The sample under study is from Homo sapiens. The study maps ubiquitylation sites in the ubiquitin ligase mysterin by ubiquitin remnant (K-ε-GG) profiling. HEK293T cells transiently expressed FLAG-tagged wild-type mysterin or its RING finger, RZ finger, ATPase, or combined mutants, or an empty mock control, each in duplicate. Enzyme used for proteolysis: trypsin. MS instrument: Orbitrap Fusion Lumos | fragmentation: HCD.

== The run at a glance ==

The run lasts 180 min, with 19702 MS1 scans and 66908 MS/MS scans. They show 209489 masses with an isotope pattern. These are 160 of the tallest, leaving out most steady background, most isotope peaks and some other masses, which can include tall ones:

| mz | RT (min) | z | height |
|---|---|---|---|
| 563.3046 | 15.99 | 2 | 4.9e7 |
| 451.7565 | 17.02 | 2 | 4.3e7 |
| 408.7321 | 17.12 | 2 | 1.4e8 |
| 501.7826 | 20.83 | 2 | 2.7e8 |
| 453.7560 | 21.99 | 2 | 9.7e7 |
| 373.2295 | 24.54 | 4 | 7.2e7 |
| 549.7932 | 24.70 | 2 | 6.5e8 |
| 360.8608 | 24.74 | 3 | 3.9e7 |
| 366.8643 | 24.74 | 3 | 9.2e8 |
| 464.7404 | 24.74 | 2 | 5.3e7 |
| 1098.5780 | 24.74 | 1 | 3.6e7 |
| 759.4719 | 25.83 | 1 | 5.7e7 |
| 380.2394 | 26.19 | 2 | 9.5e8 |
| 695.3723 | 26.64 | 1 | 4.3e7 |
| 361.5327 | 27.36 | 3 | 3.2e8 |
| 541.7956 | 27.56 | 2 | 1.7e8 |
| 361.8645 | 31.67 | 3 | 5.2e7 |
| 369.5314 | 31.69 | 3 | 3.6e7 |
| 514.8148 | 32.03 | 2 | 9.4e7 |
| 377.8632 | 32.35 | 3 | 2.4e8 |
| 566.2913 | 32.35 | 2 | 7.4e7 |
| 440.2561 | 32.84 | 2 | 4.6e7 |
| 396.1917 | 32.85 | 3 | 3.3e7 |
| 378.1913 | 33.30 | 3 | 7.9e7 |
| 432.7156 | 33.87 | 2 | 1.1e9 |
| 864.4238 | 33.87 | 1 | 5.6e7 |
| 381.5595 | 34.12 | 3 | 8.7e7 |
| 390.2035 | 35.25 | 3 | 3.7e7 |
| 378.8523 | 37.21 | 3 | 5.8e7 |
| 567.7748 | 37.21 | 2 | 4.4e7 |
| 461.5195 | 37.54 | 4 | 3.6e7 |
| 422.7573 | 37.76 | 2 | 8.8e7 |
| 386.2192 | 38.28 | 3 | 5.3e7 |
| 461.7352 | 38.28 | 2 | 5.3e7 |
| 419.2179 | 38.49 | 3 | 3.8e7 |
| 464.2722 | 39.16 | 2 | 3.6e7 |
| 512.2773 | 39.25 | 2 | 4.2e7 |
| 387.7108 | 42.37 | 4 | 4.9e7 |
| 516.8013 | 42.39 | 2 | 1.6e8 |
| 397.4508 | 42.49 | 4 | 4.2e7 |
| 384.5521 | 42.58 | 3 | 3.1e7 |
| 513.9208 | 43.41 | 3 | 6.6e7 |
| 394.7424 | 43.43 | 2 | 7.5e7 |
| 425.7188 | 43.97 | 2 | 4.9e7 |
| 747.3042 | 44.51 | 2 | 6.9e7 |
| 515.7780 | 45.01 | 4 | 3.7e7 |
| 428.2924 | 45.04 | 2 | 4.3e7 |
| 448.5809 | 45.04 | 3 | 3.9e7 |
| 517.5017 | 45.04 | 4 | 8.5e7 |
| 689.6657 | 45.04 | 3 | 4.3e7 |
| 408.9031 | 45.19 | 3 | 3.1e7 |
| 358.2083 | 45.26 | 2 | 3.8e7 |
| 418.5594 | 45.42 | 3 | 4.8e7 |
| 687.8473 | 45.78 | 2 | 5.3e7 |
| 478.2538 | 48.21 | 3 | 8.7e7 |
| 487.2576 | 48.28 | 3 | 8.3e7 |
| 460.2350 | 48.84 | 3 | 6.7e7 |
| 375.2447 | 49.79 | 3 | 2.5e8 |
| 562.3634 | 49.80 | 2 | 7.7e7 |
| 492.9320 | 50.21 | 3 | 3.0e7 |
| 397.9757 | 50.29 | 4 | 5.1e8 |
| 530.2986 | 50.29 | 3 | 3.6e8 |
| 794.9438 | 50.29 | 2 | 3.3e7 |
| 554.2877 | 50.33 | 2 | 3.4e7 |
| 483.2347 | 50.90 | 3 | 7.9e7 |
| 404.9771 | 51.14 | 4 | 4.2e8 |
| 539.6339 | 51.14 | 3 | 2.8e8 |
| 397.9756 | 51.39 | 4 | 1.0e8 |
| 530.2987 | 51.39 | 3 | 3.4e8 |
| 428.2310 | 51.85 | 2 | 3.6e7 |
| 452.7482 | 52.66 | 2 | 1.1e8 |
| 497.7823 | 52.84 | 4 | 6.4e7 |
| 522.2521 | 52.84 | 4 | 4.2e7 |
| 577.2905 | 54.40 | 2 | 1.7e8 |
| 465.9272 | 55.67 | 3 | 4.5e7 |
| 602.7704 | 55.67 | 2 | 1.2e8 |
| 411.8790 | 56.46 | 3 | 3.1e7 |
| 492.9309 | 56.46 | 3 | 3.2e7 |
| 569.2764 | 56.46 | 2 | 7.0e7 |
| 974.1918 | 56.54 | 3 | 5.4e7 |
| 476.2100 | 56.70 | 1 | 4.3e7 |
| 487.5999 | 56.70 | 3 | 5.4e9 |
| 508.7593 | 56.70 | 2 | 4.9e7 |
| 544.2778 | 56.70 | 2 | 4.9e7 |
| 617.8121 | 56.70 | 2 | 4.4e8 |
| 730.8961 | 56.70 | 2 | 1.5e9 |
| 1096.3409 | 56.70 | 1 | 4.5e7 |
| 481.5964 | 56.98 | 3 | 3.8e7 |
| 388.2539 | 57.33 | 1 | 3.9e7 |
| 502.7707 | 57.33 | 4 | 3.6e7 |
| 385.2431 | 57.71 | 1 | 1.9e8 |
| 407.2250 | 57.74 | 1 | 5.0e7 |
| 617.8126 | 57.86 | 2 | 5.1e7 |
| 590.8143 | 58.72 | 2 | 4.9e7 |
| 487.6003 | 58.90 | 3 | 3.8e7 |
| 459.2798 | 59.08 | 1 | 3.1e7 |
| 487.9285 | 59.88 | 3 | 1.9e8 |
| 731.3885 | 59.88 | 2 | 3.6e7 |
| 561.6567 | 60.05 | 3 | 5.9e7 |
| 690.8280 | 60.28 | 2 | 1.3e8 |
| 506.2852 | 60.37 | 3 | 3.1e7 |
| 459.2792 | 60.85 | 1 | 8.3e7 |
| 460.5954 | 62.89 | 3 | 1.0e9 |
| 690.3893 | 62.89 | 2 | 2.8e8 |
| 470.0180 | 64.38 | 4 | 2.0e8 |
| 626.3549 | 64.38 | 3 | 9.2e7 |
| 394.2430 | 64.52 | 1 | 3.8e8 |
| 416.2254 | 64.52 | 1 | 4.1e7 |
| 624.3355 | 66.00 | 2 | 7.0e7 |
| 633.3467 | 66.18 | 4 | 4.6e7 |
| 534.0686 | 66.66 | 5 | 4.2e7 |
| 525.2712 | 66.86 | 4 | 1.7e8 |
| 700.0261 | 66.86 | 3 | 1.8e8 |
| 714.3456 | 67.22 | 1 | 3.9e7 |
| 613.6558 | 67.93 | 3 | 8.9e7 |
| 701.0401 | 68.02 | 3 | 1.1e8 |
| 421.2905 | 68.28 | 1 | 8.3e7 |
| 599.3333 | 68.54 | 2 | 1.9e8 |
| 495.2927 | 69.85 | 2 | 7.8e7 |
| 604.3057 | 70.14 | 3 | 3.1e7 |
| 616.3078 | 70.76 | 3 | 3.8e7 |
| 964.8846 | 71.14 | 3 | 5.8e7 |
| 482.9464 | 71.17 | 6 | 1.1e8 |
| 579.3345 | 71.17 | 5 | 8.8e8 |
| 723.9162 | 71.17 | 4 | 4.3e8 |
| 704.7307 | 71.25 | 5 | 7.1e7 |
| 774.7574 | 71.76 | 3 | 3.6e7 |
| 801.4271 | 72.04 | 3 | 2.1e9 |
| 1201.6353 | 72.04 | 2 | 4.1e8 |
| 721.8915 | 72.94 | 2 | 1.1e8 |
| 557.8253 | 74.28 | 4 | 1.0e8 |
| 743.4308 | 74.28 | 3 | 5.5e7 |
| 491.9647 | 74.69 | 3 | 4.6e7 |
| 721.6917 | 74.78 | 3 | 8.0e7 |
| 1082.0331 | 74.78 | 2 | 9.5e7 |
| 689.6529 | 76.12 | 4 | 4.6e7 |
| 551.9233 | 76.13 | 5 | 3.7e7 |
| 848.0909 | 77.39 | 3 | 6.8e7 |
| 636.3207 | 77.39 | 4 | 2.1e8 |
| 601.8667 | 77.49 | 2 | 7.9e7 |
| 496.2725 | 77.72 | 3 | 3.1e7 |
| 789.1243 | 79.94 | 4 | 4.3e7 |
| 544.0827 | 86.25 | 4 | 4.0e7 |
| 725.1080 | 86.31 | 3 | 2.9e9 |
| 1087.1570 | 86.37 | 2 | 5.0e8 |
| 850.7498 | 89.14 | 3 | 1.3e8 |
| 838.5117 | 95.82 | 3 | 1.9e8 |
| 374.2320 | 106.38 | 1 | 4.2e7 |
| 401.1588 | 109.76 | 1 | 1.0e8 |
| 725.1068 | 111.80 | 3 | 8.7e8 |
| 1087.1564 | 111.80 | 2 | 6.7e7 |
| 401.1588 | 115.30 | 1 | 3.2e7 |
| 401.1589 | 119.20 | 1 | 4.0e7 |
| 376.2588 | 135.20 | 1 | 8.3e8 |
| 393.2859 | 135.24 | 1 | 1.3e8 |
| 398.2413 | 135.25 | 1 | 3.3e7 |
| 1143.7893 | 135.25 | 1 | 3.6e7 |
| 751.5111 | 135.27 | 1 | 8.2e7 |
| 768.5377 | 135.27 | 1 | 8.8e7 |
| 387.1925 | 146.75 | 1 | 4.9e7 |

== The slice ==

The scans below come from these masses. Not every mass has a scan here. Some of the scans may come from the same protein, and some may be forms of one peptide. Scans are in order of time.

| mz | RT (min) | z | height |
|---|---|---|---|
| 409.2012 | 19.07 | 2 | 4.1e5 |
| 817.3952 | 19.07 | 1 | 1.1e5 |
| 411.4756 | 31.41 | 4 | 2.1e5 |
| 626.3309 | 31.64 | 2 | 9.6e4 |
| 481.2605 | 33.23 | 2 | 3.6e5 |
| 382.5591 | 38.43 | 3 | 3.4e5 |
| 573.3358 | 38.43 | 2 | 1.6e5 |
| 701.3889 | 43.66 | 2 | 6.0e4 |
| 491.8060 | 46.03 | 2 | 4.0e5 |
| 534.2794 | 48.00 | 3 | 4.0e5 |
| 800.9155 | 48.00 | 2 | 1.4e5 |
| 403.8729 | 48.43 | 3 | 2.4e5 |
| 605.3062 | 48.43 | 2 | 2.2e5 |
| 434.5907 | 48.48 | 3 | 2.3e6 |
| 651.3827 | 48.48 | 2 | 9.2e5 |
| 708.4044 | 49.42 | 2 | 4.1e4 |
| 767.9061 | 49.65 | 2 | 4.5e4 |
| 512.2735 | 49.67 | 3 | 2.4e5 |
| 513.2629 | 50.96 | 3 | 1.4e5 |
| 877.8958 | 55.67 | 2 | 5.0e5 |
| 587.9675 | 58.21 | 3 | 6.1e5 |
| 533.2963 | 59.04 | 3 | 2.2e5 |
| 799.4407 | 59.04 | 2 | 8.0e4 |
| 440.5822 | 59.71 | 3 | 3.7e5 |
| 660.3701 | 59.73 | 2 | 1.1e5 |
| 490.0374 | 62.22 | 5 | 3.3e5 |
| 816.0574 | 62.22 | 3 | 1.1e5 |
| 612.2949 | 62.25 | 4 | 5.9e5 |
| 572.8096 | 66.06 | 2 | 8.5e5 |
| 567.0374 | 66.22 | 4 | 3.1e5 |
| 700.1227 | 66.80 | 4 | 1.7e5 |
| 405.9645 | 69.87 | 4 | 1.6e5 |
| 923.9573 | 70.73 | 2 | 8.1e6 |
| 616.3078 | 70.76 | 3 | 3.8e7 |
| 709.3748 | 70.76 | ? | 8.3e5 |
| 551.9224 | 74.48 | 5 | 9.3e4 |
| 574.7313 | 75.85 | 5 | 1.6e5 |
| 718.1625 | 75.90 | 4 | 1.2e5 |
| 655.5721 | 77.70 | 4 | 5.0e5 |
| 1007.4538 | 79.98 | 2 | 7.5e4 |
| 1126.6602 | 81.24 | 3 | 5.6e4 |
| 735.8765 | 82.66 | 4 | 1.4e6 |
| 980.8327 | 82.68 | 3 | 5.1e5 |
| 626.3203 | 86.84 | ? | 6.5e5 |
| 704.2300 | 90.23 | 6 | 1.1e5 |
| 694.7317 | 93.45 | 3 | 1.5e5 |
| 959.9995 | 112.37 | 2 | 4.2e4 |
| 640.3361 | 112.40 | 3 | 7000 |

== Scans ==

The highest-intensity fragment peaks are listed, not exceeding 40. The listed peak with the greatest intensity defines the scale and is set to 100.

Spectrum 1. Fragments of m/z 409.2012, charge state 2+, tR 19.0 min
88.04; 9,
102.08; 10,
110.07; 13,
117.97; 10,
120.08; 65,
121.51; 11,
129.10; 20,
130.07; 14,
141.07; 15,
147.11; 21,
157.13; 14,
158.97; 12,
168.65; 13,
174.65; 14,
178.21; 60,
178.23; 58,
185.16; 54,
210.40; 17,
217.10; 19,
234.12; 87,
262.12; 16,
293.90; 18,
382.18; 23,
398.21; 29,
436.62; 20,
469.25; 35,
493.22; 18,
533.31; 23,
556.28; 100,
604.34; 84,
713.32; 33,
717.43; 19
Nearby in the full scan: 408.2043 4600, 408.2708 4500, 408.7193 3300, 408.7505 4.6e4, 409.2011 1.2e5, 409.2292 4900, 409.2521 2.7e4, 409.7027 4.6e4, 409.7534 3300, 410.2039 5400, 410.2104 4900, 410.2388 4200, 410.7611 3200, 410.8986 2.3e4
Matched peaks: 556.28 is y6, 234.12 is a2, 120.08 is immonium F, 469.25 is y5, 398.21 is y4, 147.11 is y1, 129.10 is y1-H2O, 262.12 is b2, 110.07 is immonium H
Putative peptide: NFSAGGHK
Probability: 0.95

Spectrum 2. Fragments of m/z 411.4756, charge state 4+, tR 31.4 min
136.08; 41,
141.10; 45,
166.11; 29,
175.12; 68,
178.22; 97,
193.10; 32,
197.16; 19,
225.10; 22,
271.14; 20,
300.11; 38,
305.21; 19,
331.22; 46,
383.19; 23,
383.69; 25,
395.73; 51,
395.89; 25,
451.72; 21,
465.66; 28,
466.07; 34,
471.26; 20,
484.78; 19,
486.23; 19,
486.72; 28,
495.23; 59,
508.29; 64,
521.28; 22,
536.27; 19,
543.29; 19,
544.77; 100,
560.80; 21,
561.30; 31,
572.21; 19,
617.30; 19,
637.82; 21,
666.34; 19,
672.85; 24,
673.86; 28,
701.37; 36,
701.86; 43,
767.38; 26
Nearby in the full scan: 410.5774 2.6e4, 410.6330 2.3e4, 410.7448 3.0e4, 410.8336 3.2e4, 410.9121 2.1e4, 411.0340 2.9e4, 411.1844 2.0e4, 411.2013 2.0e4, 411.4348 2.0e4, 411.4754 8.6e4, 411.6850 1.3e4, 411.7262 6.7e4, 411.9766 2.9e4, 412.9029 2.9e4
Matched peaks: 544.77 is y9++, 175.12 is y1, 495.23 is y8++, 331.22 is y2, 166.11 is y2++, 486.72 is y8-NH3++, 383.19 is y6++, 451.72 is y7++, 486.23 is y8-H2O++, 617.30 is y5-NH3
Putative peptide: K(gg)LAKVSHMTSDRR
Probability: 0.65
Other contenders: KLAK(gg)VSHMTSDRR [0.35]

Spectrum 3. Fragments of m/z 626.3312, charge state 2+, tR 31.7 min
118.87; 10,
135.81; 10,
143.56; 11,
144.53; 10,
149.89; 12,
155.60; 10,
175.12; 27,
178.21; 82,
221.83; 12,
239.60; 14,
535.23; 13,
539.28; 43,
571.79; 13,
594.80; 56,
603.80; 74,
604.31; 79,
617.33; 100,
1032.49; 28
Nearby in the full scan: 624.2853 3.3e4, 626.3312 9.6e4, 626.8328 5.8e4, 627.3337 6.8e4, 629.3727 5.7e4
Matched peaks: -
Putative peptide: no confident match

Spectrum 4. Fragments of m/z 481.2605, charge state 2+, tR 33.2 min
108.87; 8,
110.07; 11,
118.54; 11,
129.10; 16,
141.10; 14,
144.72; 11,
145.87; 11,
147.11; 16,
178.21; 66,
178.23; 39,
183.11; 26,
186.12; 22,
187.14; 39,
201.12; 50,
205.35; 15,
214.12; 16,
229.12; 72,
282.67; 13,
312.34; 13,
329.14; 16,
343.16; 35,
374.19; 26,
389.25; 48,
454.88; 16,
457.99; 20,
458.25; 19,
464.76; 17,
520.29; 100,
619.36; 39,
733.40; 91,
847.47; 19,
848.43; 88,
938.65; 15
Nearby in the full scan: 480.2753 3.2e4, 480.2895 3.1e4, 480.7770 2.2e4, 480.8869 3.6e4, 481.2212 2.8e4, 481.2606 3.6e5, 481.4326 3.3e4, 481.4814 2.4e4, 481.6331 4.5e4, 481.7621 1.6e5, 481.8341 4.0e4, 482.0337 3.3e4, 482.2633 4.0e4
Matched peaks: 520.29 is y3, 733.40 is y5, 848.43 is y6, 229.12 is b2, 201.12 is a2, 389.25 is y2, 619.36 is y4, 343.16 is b3, 374.19 is internal MK(gg), 186.12 is internal NV-CO, 214.12 is internal NV, 129.10 is y1-H2O, 329.14 is internal DNV, 147.11 is y1
Putative peptide: LDNVMK(gg)K
Probability: 0.99

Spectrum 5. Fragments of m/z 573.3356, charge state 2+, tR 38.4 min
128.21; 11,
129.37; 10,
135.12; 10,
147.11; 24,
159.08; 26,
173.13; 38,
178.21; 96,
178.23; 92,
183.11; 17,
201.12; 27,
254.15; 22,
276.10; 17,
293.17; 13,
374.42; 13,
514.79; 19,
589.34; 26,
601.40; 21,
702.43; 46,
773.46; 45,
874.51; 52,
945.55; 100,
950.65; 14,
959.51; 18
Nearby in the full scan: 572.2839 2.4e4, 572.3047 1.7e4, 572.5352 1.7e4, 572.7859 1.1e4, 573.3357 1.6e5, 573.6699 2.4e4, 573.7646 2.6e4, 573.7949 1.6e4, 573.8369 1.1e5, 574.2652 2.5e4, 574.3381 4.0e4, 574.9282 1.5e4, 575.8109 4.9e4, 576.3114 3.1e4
Matched peaks: 945.55 is y8, 874.51 is y7, 702.43 is y5, 773.46 is y6, 173.13 is a2, 201.12 is b2, 589.34 is y4, 254.15 is b3-H2O, 514.79 is y9-H2O++, 183.11 is b2-H2O
Putative peptide: VTATALK(gg)TAR
Probability: 0.99

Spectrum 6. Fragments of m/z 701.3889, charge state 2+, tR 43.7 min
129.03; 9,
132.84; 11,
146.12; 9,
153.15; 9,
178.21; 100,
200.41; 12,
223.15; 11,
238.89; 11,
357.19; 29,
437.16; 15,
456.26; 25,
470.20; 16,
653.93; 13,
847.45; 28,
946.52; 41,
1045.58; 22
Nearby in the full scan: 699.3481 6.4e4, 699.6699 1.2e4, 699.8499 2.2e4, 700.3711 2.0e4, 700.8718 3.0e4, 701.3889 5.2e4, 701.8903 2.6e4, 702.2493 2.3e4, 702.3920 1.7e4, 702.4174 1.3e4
Matched peaks: 946.52 is y9, 357.19 is b3, 847.45 is y8, 456.26 is b4, 1045.58 is y10
Putative peptide: GGK(gg)VVLDQTGVSK
Probability: 0.90

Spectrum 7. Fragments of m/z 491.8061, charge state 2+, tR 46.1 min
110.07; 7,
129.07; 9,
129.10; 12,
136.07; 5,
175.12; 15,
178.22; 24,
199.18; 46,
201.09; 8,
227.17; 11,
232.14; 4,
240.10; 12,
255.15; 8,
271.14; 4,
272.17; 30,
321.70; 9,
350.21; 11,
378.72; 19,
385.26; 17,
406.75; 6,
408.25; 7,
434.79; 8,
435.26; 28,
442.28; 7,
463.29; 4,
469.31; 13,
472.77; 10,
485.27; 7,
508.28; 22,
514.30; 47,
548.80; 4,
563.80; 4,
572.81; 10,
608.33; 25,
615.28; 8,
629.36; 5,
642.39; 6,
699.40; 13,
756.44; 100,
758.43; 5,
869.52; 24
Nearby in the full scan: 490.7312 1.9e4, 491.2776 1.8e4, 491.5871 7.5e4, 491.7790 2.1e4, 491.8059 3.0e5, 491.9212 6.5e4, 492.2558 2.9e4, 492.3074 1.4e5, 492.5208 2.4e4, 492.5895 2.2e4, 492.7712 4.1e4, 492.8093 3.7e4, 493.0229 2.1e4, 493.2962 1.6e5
Matched peaks: 756.44 is y5, 514.30 is y4, 199.18 is a2, 272.17 is y2, 435.26 is y6++, 869.52 is y6, 378.72 is y5++, 385.26 is y3, 175.12 is y1, 469.31 is b3, 227.17 is b2, 255.15 is y2-NH3, 485.27 is internal LK(gg)E
Putative peptide: LLK(gg)ELPR
Probability: 0.99

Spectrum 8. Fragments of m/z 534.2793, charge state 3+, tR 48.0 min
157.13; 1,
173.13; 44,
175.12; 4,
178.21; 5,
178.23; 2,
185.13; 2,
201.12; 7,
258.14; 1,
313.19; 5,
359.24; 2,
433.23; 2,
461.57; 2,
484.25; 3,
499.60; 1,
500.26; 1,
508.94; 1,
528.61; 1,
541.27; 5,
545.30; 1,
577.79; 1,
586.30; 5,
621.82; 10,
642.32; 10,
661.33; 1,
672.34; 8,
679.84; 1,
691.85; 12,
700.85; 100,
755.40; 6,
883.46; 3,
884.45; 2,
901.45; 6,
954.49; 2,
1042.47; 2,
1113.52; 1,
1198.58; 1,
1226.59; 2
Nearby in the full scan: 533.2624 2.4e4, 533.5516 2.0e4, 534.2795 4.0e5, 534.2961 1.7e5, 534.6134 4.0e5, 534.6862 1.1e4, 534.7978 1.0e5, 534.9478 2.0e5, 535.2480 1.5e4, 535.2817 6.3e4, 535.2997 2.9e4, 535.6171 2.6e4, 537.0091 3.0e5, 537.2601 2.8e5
Matched peaks: 700.85 is y14++, 173.13 is a2, 691.85 is y14-H2O++, 621.82 is y12++, 672.34 is y13++, 201.12 is b2, 901.45 is y9, 586.30 is y11++, 175.12 is y1, 359.24 is y3, 185.13 is internal AL, 157.13 is internal AL-CO, 545.30 is y5, 258.14 is b3, 577.79 is y11-NH3++
Putative peptide: SIGTANRPMGAGEALR
Probability: 0.99

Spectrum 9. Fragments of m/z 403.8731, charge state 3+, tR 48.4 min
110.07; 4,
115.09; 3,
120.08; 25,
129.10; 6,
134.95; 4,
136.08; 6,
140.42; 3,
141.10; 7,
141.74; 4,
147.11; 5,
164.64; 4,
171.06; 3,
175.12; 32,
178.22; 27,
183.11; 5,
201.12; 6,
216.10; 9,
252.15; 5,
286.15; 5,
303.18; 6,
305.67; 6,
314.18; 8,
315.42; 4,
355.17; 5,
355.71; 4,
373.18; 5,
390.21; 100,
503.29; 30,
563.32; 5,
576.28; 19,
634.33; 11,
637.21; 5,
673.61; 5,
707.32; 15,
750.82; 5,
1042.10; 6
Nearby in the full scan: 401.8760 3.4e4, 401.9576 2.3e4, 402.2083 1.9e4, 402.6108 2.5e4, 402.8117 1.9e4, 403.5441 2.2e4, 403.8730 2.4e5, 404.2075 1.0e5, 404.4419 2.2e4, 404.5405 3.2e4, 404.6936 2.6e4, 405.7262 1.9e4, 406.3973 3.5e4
Matched peaks: 390.21 is y3, 175.12 is y1, 503.29 is y4, 120.08 is immonium F, 576.28 is b4, 707.32 is b5, 634.33 is y5, 216.10 is internal SQ, 314.18 is b2, 201.12 is internal IS, 303.18 is y2, 183.11 is internal IS-H2O, 286.15 is y2-NH3, 373.18 is y3-NH3, 252.15 is y4++
Putative peptide: K(gg)AFDMISQR
Probability: 0.99

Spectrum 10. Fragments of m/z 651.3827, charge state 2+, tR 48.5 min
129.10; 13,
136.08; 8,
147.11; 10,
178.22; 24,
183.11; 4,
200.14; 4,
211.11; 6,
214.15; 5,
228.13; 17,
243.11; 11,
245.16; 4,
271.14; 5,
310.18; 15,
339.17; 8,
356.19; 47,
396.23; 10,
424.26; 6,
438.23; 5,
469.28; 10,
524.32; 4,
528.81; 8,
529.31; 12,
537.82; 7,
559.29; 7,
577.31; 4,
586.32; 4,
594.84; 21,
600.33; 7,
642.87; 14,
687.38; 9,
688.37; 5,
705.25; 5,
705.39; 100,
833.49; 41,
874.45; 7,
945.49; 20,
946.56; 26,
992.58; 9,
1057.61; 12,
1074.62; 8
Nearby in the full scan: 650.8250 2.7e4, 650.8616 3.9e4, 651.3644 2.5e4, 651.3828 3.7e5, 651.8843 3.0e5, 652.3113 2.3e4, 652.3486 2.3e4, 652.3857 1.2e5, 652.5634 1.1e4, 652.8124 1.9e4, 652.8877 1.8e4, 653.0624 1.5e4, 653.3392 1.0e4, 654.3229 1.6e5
Matched peaks: 705.39 is y6, 356.19 is b3, 833.49 is y7, 594.84 is y10++, 228.13 is b2, 310.18 is y2, 642.87 is parent-NH3++, 129.10 is y1-H2O, 1057.61 is y9-NH3, 529.31 is y9-NH3++, 243.11 is internal NQ, 396.23 is internal PGLQ, 469.28 is b4, 147.11 is y1, 992.58 is b9, 136.08 is immonium Y, 339.17 is b3-NH3, 1074.62 is y9, 559.29 is internal PGLQY, 537.82 is y9++, 211.11 is b2-NH3, 424.26 is b8-NH3++, 438.23 is y3, 688.37 is y6-NH3, 586.32 is y10-NH3++, 200.14 is a2
Putative peptide: LNQLKPGLQYK
Probability: 0.99

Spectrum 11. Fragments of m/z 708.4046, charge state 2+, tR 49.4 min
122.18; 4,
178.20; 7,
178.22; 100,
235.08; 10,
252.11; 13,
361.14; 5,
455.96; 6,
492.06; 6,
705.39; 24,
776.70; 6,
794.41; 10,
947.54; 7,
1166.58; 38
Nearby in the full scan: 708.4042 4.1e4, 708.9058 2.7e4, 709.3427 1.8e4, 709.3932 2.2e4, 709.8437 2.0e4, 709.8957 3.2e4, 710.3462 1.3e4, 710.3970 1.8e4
Matched peaks: 705.39 is y6, 947.54 is y7
Putative peptide: LNQLK(gg)PGLQYK
Probability: 0.60
Other contenders: something unlisted [0.40]

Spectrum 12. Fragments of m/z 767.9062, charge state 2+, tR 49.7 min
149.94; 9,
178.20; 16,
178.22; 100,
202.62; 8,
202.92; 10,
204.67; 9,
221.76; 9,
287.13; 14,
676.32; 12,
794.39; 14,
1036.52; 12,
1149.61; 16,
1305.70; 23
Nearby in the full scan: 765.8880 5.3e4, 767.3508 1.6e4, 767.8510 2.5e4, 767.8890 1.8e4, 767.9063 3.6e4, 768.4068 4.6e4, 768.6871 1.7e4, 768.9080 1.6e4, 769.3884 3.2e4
Matched peaks: 1305.70 is y12, 1149.61 is y10, 794.39 is y8, 287.13 is b3, 1036.52 is y9
Putative peptide: TQGVIK(gg)YMGPAGAK
Probability: 0.90

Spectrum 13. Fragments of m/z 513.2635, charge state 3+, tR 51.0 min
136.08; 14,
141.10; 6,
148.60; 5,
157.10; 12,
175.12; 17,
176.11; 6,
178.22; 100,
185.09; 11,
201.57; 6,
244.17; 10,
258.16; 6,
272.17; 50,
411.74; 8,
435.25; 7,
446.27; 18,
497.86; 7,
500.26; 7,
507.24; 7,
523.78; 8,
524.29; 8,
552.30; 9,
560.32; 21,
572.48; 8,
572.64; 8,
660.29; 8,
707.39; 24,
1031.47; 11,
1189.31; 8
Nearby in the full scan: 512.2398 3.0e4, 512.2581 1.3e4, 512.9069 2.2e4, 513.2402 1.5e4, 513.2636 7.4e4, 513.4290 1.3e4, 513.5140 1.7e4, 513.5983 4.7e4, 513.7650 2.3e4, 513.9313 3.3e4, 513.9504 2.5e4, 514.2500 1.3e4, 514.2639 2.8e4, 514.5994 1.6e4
Matched peaks: 707.39 is y6, 560.32 is y5, 446.27 is y4, 175.12 is y1, 136.08 is immonium Y, 157.10 is a2, 185.09 is b2, 552.30 is y9++, 524.29 is y8++ iso1, 523.78 is y8++
Putative peptide: SPYSGPK(gg)FNSAIR
Probability: 0.99

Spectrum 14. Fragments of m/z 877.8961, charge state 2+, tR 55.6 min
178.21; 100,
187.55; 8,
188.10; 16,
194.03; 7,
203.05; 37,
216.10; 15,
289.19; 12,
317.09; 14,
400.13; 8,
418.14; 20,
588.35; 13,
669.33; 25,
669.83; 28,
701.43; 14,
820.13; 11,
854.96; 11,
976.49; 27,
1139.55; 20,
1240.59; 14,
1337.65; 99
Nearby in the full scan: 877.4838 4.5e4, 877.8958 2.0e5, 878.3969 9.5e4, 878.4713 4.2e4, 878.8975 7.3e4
Matched peaks: 1337.65 is y11, 203.05 is b1, 669.83 is y11++ iso1, 976.49 is y8, 669.33 is y11++, 418.14 is b3, 1139.55 is y9, 188.10 is internal NT-CO, 216.10 is internal NT, 317.09 is b2, 701.43 is y6, 1240.59 is y10, 588.35 is y5, 289.19 is y3, 400.13 is b3-H2O
Putative peptide: (ac)-C(cam)NTPTYC(cam)DLGK(gg)AAK
Probability: 0.99

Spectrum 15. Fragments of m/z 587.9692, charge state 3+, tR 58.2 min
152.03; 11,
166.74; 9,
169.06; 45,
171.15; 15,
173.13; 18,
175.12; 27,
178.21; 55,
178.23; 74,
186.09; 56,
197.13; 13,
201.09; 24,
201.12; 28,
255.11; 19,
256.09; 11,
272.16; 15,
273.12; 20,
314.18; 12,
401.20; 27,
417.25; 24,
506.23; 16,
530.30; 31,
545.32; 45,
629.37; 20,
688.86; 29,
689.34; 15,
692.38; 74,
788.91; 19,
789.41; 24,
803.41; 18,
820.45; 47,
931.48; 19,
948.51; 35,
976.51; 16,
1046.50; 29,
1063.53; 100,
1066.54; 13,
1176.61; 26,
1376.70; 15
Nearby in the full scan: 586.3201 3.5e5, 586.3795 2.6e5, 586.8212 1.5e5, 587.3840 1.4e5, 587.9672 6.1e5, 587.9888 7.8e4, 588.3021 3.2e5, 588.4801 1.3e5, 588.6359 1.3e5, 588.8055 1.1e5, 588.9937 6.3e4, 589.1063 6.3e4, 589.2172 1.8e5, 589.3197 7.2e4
Matched peaks: 1063.53 is y7, 692.38 is y4, 186.09 is b2, 820.45 is y5, 169.06 is b2-NH3, 545.32 is y3, 948.51 is y6, 1046.50 is y7-NH3, 688.86 is y10++, 201.12 is internal SL, 175.12 is y1, 401.20 is internal SLAE, 1176.61 is y8, 201.09 is internal AE, 417.25 is y2, 789.41 is y12++ iso1, 273.12 is b3, 931.48 is y6-NH3, 788.91 is y12++, 255.11 is b3-H2O, 803.41 is y5-NH3, 173.13 is internal SL-CO, 1376.70 is y10, 272.16 is internal SLA, 256.09 is b3-NH3
Putative peptide: GQSLAEIDQQFQK(gg)R
Probability: 0.99

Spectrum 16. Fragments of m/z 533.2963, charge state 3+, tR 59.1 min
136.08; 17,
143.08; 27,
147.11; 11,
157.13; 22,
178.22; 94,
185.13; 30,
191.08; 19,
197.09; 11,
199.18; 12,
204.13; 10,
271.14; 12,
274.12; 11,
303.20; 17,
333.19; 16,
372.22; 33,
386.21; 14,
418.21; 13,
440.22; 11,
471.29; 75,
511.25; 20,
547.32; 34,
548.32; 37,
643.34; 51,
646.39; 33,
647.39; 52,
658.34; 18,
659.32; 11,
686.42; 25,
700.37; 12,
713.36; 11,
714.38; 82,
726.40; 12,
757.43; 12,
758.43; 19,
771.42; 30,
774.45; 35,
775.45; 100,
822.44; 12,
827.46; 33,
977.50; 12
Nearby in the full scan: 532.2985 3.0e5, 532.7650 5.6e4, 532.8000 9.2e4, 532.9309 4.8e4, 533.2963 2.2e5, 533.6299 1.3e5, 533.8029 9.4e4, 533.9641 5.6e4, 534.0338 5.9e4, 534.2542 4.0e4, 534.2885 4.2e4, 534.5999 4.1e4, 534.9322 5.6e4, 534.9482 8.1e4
Matched peaks: 714.38 is y8, 471.29 is y5, 643.34 is y7, 827.46 is y9, 185.13 is b2, 771.42 is b6, 157.13 is a2, 658.34 is b5, 303.20 is y3, 386.21 is b6++, 147.11 is y1, 204.13 is y2
Putative peptide: LAAK(gg)C(cam)ILAGDPAVGK
Probability: 0.99

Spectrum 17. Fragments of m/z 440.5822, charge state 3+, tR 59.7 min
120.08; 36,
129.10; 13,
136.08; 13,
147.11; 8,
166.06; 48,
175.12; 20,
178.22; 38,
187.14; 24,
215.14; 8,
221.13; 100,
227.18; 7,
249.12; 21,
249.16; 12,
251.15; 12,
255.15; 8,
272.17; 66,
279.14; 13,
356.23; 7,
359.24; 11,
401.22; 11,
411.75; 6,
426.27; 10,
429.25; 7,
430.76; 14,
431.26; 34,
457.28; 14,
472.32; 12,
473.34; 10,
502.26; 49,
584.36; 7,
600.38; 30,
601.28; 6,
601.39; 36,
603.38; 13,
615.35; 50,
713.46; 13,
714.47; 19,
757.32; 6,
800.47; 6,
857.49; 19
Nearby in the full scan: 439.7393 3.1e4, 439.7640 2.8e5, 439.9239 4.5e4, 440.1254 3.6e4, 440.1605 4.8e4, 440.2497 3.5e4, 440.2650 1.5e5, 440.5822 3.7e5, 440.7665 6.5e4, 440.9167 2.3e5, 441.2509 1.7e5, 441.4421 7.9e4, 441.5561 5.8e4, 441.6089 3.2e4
Matched peaks: 221.13 is a2, 272.17 is y2, 615.35 is y5, 502.26 is y4, 120.08 is immonium F, 187.14 is internal TL-CO, 249.12 is b2, 175.12 is y1, 857.49 is y6, 457.28 is internal TLK(gg), 401.22 is y3, 215.14 is internal TL, 255.15 is y2-NH3, 429.25 is y6++, 800.47 is b6-H2O
Putative peptide: TFTLK(gg)LTEPR
Probability: 0.99

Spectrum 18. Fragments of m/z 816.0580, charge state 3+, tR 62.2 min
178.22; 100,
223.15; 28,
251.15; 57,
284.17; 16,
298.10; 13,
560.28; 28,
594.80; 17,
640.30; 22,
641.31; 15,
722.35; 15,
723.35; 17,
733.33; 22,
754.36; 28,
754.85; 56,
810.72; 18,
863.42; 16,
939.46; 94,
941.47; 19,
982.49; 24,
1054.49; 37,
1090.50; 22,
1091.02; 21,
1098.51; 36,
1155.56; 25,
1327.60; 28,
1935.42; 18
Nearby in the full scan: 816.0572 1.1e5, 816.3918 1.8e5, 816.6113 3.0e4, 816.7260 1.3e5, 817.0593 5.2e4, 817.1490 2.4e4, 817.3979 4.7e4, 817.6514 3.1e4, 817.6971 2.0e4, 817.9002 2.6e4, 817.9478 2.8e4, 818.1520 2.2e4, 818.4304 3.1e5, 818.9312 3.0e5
Matched peaks: 939.46 is y7, 251.15 is b2, 1054.49 is y8, 1098.51 is y17++, 223.15 is a2, 754.36 is b12++, 560.28 is b9++, 1327.60 is y10, 982.49 is b8, 640.30 is b10++, 284.17 is y2, 722.35 is b6, 298.10 is internal HC(cam)
Putative peptide: HLNEIDLFHC(cam)IDPNDSK(gg)HK
Probability: 0.90

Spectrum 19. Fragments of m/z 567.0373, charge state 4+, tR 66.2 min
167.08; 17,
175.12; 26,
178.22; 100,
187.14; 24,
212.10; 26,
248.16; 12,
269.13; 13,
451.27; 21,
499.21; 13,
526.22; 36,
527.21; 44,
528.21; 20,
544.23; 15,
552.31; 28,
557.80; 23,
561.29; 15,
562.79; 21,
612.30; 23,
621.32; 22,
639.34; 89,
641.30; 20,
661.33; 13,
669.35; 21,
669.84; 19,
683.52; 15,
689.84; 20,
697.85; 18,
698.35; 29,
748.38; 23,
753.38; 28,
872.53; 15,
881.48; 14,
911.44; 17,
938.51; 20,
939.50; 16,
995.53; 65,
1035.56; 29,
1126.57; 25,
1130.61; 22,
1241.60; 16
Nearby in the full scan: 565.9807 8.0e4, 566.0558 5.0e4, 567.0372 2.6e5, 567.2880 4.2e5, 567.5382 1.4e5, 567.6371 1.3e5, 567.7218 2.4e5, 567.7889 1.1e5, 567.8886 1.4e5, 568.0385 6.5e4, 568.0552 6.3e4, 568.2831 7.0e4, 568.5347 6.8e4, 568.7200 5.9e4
Matched peaks: 639.34 is y5, 995.53 is y8, 527.21 is b4-NH3, 526.22 is b4-H2O, 698.35 is y12++ iso1, 552.31 is y4, 753.38 is b6-NH3, 212.10 is internal PN, 175.12 is y1, 1126.57 is y9, 612.30 is y10-NH3++, 748.38 is y13++, 562.79 is parent-NH3++++, 451.27 is y3, 669.35 is y11++, 938.51 is y7, 697.85 is y12++, 911.44 is b8-NH3, 544.23 is b4, 561.29 is b10-H2O++, 881.48 is y6, 269.13 is internal GPN
Putative peptide: QMFHIITGPNMGGK(gg)STYIR
Probability: 0.99

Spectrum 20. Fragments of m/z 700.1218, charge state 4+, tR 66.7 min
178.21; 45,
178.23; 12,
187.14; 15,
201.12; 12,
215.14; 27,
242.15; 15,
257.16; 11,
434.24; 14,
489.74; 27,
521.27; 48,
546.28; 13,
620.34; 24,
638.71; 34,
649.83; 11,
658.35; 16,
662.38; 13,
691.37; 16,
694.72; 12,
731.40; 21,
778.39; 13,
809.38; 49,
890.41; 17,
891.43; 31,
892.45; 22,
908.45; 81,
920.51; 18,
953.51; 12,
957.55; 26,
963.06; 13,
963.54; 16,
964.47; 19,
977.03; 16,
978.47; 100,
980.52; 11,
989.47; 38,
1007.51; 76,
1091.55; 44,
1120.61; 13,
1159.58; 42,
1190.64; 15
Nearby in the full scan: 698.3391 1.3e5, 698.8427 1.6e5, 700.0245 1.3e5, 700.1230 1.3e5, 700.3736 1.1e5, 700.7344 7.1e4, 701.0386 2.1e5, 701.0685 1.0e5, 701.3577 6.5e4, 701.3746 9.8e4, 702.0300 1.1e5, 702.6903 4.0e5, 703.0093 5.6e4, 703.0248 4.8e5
Matched peaks: 908.45 is y18-NH3++, 521.27 is y5, 215.14 is a2, 620.34 is y6, 964.47 is y10, 691.37 is y7, 242.15 is internal LAG, 1190.64 is y12, 434.24 is y4, 778.39 is y8
Putative peptide: EILAGK(gg)PAAQKSPSDLLDASAVSATSR
Probability: 0.45
Other contenders: EILAGKPAAQK(gg)SPSDLLDASAVSATSR [0.40]

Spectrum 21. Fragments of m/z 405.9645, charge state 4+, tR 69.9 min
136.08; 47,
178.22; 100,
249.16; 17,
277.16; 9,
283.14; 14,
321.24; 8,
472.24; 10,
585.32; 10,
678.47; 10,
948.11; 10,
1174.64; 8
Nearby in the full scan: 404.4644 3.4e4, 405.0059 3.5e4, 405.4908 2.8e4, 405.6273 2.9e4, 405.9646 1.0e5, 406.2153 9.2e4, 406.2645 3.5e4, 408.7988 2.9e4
Matched peaks: 136.08 is immonium Y, 249.16 is a2, 472.24 is y4, 585.32 is y5, 277.16 is b2
Putative peptide: IYYFAAVAHLHMGK
Probability: 0.60
Other contenders: something unlisted [0.40]

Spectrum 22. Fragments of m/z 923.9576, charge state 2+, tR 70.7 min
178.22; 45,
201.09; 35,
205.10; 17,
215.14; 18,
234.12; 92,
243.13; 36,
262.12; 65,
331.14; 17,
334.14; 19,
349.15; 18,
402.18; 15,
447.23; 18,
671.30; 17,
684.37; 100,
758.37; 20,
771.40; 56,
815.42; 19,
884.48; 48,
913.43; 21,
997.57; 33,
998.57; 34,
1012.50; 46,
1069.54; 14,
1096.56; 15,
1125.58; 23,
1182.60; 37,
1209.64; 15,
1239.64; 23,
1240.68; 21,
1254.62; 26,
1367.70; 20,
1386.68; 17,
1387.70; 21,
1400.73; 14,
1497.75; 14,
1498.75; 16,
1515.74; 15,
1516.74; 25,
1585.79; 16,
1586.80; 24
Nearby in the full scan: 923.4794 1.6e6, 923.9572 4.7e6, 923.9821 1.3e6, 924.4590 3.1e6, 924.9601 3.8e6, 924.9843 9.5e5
Compared with scan 1, the neutral mass is about 1029.51 Da heavier. Shared peaks include scan 1's b2. Moved by the same mass: scan 1's y5 to 1498.75 (y14 here), y6 to 1585.79 (y15 here).
Matched peaks: 234.12 is a2, 262.12 is b2, 1012.50 is b9, 1182.60 is b11, 243.13 is internal EL, 201.09 is y2-H2O, 1516.74 is b14 iso1, 1586.80 is y15 iso1, 1239.64 is b12, 913.43 is b8, 758.37 is b14++, 334.14 is internal GFE, 447.23 is internal LGFE, 215.14 is internal EL-CO, 349.15 is b3, 205.10 is internal GF, 331.14 is b3-H2O, 671.30 is b7, 1386.68 is b13, 1498.75 is y14, 1585.79 is y15, 1515.74 is b14, 402.18 is b4-H2O, 1069.54 is b10
Putative peptide: NFSAGGHK(gg)VGLGFELEA
Probability: 0.99

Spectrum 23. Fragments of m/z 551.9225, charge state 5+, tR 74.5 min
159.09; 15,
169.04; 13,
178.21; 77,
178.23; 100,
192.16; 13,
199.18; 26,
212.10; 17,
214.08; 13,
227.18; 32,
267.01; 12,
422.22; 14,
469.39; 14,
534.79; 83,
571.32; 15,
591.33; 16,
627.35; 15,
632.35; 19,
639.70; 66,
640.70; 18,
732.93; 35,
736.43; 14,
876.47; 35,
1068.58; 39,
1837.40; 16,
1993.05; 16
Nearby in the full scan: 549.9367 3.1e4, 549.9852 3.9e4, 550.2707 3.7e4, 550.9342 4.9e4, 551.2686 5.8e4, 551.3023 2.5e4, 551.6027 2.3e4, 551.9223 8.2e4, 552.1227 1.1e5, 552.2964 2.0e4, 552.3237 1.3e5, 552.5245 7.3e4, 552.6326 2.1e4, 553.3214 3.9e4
Matched peaks: 534.79 is y8++, 639.70 is y16+++, 1068.58 is y8, 732.93 is y12++, 591.33 is y9++, 627.35 is b7, 422.22 is y6++
Putative peptide: VTIAQGGVLPNIQAVLLPKK(gg)TESHK
Probability: 0.40
Other contenders: VTIAQGGVLPNIQAVLLPK(gg)KTESHK [0.35]; VTIAQGGVLPNIQAVLLPKKTESHK(gg) [0.15]

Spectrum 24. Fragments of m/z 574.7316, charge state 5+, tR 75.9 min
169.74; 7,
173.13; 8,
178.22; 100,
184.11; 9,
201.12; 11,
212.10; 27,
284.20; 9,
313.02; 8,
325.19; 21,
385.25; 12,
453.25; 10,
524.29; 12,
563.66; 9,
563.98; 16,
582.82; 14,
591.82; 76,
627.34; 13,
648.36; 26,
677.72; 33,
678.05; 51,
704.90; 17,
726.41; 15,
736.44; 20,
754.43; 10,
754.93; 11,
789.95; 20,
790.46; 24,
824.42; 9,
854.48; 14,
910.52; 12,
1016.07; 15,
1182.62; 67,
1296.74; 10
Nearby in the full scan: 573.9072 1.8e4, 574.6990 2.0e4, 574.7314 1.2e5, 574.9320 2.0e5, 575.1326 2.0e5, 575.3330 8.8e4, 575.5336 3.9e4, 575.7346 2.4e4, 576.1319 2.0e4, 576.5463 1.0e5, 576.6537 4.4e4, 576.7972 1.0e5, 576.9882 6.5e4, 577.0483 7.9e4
Matched peaks: 591.82 is y8++, 1182.62 is y8, 678.05 is y16+++ iso1, 677.72 is y16+++, 212.10 is internal PN, 648.36 is y9++, 325.19 is internal LPN, 789.95 is y12++, 704.90 is y10++, 726.41 is b8, 1016.07 is y16++, 582.82 is y8-H2O++, 627.34 is b7, 910.52 is y14++, 385.25 is b4, 754.93 is y11++ iso1, 201.12 is b2, 754.43 is y11++, 284.20 is internal AVL, 184.11 is internal PN-CO, 173.13 is a2
Putative peptide: VTIAQGGVLPNIQAVLLPK(gg)K(gg)TESHK
Probability: 0.30
Other contenders: something unlisted [0.70]

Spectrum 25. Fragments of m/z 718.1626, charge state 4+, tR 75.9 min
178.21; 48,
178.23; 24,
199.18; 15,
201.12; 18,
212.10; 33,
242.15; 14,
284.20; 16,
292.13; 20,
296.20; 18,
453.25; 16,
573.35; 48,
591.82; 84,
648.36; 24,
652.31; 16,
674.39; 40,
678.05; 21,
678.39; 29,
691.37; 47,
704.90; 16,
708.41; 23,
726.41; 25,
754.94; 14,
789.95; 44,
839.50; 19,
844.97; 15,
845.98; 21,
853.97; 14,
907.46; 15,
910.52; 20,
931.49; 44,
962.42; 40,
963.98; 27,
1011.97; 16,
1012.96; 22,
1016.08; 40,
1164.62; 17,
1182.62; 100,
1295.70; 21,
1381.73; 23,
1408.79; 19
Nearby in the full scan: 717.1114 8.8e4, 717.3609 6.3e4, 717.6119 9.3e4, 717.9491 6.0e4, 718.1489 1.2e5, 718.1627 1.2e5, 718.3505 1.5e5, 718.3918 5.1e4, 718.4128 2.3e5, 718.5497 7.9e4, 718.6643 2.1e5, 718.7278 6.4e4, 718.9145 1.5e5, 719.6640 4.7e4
Matched peaks: 1182.62 is y8, 591.82 is y8++, 789.95 is y12++, 1016.08 is y16++, 212.10 is internal PN, 726.41 is b8, 648.36 is y9++, 708.41 is b8-H2O, 1295.70 is y9, 910.52 is y14++, 1408.79 is y10, 839.50 is b9, 201.12 is b2, 296.20 is b3-H2O, 1164.62 is y8-H2O, 284.20 is internal AVL, 704.90 is y10++, 453.25 is internal PNIQ, 844.97 is y13-H2O++, 242.15 is internal IQ, 853.97 is y13++
Putative peptide: VTIAQGGVLPNIQAVLLPK(gg)K(gg)TESHK
Probability: 0.30
Other contenders: something unlisted [0.70]

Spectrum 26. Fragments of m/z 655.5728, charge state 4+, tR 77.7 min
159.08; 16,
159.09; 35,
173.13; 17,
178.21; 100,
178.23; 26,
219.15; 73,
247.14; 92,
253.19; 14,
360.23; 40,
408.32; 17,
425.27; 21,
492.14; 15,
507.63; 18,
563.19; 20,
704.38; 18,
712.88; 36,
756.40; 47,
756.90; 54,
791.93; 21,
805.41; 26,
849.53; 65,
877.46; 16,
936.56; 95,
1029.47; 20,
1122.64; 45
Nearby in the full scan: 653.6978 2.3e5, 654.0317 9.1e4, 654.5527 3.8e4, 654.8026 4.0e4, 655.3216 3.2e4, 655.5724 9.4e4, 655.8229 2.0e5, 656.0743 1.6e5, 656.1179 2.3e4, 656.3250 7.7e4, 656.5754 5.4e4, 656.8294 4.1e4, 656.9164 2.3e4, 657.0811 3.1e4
Matched peaks: 936.56 is y7, 247.14 is b2, 219.15 is a2, 849.53 is y6, 756.40 is y12++, 1122.64 is y8, 360.23 is b3, 712.88 is y11++, 159.09 is immonium W, 425.27 is y6++, 704.38 is y11-NH3++, 159.08 is internal AS, 492.14 is internal TC(cam)DD
Putative peptide: VFIWTC(cam)DDASSNTWSPK(gg)LLHK
Probability: 0.85
Other contenders: something unlisted [0.15]

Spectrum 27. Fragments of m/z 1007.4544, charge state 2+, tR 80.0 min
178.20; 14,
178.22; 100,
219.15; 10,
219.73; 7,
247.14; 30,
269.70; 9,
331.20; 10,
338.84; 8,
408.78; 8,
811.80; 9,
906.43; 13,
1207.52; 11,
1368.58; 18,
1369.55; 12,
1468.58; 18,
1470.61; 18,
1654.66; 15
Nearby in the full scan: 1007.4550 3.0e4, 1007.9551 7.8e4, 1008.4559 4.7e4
Matched peaks: 247.14 is b2, 1468.58 is y13, 1654.66 is y14, 906.43 is y8, 1207.52 is y11, 219.15 is a2, 331.20 is y3
Putative peptide: VFIWTC(cam)DDASSNTWSPK
Probability: 0.90

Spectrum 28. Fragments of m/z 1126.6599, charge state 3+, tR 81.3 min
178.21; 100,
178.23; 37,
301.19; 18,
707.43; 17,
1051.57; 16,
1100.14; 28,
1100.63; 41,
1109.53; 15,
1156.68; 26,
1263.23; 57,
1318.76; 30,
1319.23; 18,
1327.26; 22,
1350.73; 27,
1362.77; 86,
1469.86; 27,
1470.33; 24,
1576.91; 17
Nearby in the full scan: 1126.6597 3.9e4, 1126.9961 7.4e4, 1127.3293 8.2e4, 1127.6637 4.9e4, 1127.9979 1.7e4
Matched peaks: 1362.77 is y25++, 1263.23 is y23++, 1100.63 is y19++ iso1, 1318.76 is y24-NH3++, 1100.14 is y19++, 1350.73 is y11, 1469.86 is y27++, 1156.68 is y20++, 1327.26 is y24++, 301.19 is y3, 707.43 is b8-H2O, 1576.91 is y13
Putative peptide: LLGGVTIAQGGVLPNIQAVLLPKK(gg)TESHKPGK
Probability: 0.35
Other contenders: LLGGVTIAQGGVLPNIQAVLLPKKTESHK(gg)PGK [0.30]; LLGGVTIAQGGVLPNIQAVLLPK(gg)KTESHKPGK [0.25]

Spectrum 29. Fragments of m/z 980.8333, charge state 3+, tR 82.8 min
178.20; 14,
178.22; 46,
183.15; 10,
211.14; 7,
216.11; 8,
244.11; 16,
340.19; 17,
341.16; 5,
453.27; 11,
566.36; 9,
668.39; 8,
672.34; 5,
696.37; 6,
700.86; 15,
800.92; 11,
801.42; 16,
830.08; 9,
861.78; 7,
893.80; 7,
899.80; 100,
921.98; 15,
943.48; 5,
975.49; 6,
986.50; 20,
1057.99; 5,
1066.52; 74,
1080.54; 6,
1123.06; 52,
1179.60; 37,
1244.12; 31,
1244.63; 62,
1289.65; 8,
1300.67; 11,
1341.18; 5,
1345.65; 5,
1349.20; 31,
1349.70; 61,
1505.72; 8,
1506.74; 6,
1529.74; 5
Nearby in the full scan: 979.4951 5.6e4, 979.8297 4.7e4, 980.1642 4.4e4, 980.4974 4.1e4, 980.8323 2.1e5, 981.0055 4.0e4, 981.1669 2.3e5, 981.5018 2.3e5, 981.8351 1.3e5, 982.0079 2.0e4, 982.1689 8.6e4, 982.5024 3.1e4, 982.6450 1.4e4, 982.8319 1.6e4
Matched peaks: 899.80 is y24+++, 1066.52 is y19++, 1244.63 is y22++ iso1, 1349.70 is y24++ iso1, 1123.06 is y20++, 1179.60 is y21++, 1244.12 is y22++, 1349.20 is y24++, 986.50 is y18++, 340.19 is internal PLE, 801.42 is y16++ iso1, 244.11 is b2, 921.98 is y17++, 700.86 is y14++, 800.92 is y16++, 1300.67 is y23++, 453.27 is internal PLEL, 183.15 is internal PL-CO, 216.11 is a2, 211.14 is internal PL, 696.37 is b6, 341.16 is b3, 672.34 is y13++
Putative peptide: GWPLELLC(cam)EK(gg)SIGTANRPMGAGEALR
Probability: 0.90

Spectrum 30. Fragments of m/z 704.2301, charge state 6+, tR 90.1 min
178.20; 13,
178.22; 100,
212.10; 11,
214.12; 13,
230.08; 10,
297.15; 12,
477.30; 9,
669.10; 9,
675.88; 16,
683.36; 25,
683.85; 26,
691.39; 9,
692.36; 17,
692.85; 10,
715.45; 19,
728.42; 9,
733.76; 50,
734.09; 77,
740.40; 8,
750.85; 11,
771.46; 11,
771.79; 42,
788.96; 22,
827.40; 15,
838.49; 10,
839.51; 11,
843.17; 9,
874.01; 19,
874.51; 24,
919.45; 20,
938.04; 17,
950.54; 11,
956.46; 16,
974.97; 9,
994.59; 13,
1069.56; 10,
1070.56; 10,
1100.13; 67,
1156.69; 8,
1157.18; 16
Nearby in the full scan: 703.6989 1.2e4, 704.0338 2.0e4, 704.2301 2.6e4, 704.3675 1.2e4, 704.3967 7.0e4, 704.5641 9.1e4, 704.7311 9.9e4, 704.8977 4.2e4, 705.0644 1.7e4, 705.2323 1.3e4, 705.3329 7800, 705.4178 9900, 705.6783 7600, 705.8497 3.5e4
Matched peaks: 734.09 is y19+++ iso1, 1100.13 is y19++, 733.76 is y19+++, 683.85 is b13-NH3++, 683.36 is b13-H2O++, 874.51 is y15++ iso1, 788.96 is y13++, 874.01 is y15++, 692.36 is b13++, 938.04 is y16++, 675.88 is y11++, 956.46 is b8, 214.12 is internal GGV, 994.59 is y17++, 771.46 is y20+++, 212.10 is internal PN, 1070.56 is b9 iso1, 230.08 is b2, 838.49 is y14++, 1069.56 is b9, 1156.69 is y20++, 740.40 is b14-NH3++
Putative peptide: NDEELNKLLGGVTIAQGGVLPNIQAVLLPKKTESHKPGK(gg)
Probability: 0.65
Other contenders: NDEELNKLLGGVTIAQGGVLPNIQAVLLPKKTESHK(gg)PGK [0.10]; NDEELNKLLGGVTIAQGGVLPNIQAVLLPKK(gg)TESHKPGK [0.10]; NDEELNKLLGGVTIAQGGVLPNIQAVLLPK(gg)KTESHKPGK [0.05]

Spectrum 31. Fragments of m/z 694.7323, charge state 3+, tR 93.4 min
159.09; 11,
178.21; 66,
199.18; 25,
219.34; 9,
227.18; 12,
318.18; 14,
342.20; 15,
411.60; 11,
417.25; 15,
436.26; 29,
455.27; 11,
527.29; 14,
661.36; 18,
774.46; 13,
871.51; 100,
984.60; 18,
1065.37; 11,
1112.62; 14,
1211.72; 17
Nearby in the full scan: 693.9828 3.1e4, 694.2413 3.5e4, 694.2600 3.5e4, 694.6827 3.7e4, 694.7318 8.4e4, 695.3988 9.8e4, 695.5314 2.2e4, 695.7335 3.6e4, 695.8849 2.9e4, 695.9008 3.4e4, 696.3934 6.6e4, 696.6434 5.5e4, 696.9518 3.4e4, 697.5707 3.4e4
Matched peaks: 871.51 is y8, 436.26 is y8++, 199.18 is a2, 984.60 is y9, 661.36 is y6, 1211.72 is y11, 417.25 is y4, 342.20 is b3, 318.18 is y3, 774.46 is y7, 227.18 is b2, 455.27 is internal IPIM
Putative peptide: LLDMVGK(gg)VQIPIMLVGNK
Probability: 0.99

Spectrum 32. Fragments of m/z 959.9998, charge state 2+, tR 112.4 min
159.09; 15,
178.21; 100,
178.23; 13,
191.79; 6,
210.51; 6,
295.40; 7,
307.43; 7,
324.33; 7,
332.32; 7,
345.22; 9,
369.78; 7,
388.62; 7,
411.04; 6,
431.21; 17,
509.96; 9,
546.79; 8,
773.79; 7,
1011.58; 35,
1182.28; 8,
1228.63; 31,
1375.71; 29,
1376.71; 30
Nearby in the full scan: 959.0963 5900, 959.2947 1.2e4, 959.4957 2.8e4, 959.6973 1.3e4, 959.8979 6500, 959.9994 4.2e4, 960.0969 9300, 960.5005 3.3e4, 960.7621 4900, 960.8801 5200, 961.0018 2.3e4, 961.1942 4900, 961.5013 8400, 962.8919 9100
Matched peaks: 1011.58 is y9, 1228.63 is y11, 1376.71 is y12 iso1, 1375.71 is y12, 431.21 is b3, 159.09 is immonium W, 345.22 is y3
Putative peptide: LMWLFGC(cam)PLLLDDVAR
Probability: 0.90

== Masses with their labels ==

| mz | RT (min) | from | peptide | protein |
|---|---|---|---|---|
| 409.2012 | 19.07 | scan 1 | NFSAGGHK | VDAC3 |
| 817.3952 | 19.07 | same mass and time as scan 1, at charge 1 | NFSAGGHK | VDAC3 |
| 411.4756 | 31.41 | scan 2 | K(gg)LAKVSHMTSDRR (site uncertain) | STX10 (or a close relative) |
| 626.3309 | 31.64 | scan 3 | no label | - |
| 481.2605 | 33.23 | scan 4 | LDNVMK(gg)K | STX6 |
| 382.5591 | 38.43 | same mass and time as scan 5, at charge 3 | VTATALK(gg)TAR | TSR2 |
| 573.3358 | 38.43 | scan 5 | VTATALK(gg)TAR | TSR2 |
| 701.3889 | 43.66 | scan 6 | GGK(gg)VVLDQTGVSK | TRNAU1AP |
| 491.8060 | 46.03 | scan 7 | LLK(gg)ELPR | GIPC1 |
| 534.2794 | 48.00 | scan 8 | SIGTANRPMGAGEALR | ILF3 |
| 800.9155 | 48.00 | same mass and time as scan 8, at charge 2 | SIGTANRPMGAGEALR | ILF3 |
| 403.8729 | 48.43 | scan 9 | K(gg)AFDMISQR | GIPC1 |
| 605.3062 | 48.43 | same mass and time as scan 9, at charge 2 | K(gg)AFDMISQR | GIPC1 |
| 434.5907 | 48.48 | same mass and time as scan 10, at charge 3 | LNQLKPGLQYK | ILF3 |
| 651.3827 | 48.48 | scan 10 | LNQLKPGLQYK | ILF3 |
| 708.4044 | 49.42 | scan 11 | LNQLK(gg)PGLQYK (uncertain) | ILF3, if the peptide is right |
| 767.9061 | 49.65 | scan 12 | TQGVIK(gg)YMGPAGAK | MSH2 |
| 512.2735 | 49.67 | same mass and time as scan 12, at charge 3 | TQGVIK(gg)YMGPAGAK | MSH2 |
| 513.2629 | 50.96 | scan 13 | SPYSGPK(gg)FNSAIR | RBM39 |
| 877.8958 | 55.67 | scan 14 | (ac)-C(cam)NTPTYC(cam)DLGK(gg)AAK | VDAC3 |
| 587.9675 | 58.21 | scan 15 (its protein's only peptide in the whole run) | GQSLAEIDQQFQK(gg)R | SLC2A10 (rests on one peptide) |
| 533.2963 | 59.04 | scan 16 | LAAK(gg)C(cam)ILAGDPAVGK | IFT27 |
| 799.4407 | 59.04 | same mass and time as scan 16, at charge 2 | LAAK(gg)C(cam)ILAGDPAVGK | IFT27 |
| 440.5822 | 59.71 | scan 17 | TFTLK(gg)LTEPR | GIPC1 |
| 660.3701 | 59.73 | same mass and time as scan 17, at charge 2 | TFTLK(gg)LTEPR | GIPC1 |
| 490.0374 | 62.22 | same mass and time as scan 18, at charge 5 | HLNEIDLFHC(cam)IDPNDSK(gg)HK | PTGES3 |
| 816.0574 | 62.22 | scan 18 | HLNEIDLFHC(cam)IDPNDSK(gg)HK | PTGES3 |
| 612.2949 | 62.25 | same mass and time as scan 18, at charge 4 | HLNEIDLFHC(cam)IDPNDSK(gg)HK | PTGES3 |
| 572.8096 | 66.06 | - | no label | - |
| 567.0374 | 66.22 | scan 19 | QMFHIITGPNMGGK(gg)STYIR | MSH2 |
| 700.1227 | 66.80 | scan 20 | EILAGK(gg)PAAQKSPSDLLDASAVSATSR (site uncertain) | STX10 |
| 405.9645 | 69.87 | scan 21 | IYYFAAVAHLHMGK (uncertain) | PTPN23, if the peptide is right |
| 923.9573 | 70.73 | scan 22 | NFSAGGHK(gg)VGLGFELEA | VDAC3 |
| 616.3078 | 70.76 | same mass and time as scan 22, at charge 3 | NFSAGGHK(gg)VGLGFELEA | VDAC3 |
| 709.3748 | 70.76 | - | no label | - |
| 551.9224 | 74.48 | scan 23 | VTIAQGGVLPNIQAVLLPKK(gg)TESHK (site uncertain) | H2AC21 (or a close relative) |
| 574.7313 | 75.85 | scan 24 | VTIAQGGVLPNIQAVLLPK(gg)K(gg)TESHK (only a guess) | H2AC21 (or a close relative), if the peptide is right |
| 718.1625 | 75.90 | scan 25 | VTIAQGGVLPNIQAVLLPK(gg)K(gg)TESHK (only a guess) | H2AC21 (or a close relative), if the peptide is right |
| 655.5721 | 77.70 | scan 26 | VFIWTC(cam)DDASSNTWSPK(gg)LLHK | SEC13 |
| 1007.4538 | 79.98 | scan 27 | VFIWTC(cam)DDASSNTWSPK | SEC13 |
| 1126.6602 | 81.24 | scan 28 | LLGGVTIAQGGVLPNIQAVLLPKK(gg)TESHKPGK (site uncertain) | H2AC21 |
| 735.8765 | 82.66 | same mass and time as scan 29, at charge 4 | GWPLELLC(cam)EK(gg)SIGTANRPMGAGEALR | ILF3 |
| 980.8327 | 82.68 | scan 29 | GWPLELLC(cam)EK(gg)SIGTANRPMGAGEALR | ILF3 |
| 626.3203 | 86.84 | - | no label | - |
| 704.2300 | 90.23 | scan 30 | NDEELNKLLGGVTIAQGGVLPNIQAVLLPKKTESHKPGK(gg) (site uncertain) | H2AC21 |
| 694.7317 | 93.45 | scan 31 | LLDMVGK(gg)VQIPIMLVGNK | RHEB |
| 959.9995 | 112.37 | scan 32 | LMWLFGC(cam)PLLLDDVAR | PFAS |
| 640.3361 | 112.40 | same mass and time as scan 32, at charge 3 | LMWLFGC(cam)PLLLDDVAR | PFAS |

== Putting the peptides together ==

- Scans 1, 14 and 22: 3 peptides of Non-selective voltage-gated ion channel VDAC3 (VDAC3, Q9Y277). These scans cover residues 2-15 and 267-283 of its 283 residues.
- Scans 2 and 20: 2 peptides of Syntaxin-10 (STX10, O60499). These scans cover residues 121-147 and 215-227 of its 249 residues. 1 of the peptides could also come from a close relative.
- Scans 7, 9 and 17: 3 peptides of PDZ domain-containing protein GIPC1 (GIPC1, O14908). These scans cover residues 197-203 and 206-224 of its 333 residues.
- Scans 8, 10 and 29: 3 peptides of Interleukin enhancer-binding factor 3 (ILF3, Q12906). These scans cover residues 248-273 and 409-419 of its 894 residues. Scan 11 may belong here too.
- Scans 12 and 19: 2 peptides of DNA mismatch repair protein Msh2 (MSH2, P43246). These scans cover residues 60-73 and 662-680 of its 934 residues.
- Scans 23, 28 and 30: 3 peptides of Histone H2A type 2-B (H2AC21, Q8IUE6). These scans cover residues 90-128 of its 130 residues. 1 of the peptides could also come from a close relative. Scans 24 and 25 may belong here too.
- Scans 26 and 27: 2 peptides of Protein SEC13 homolog (SEC13, P55735). These scans cover residues 240-260 of its 322 residues.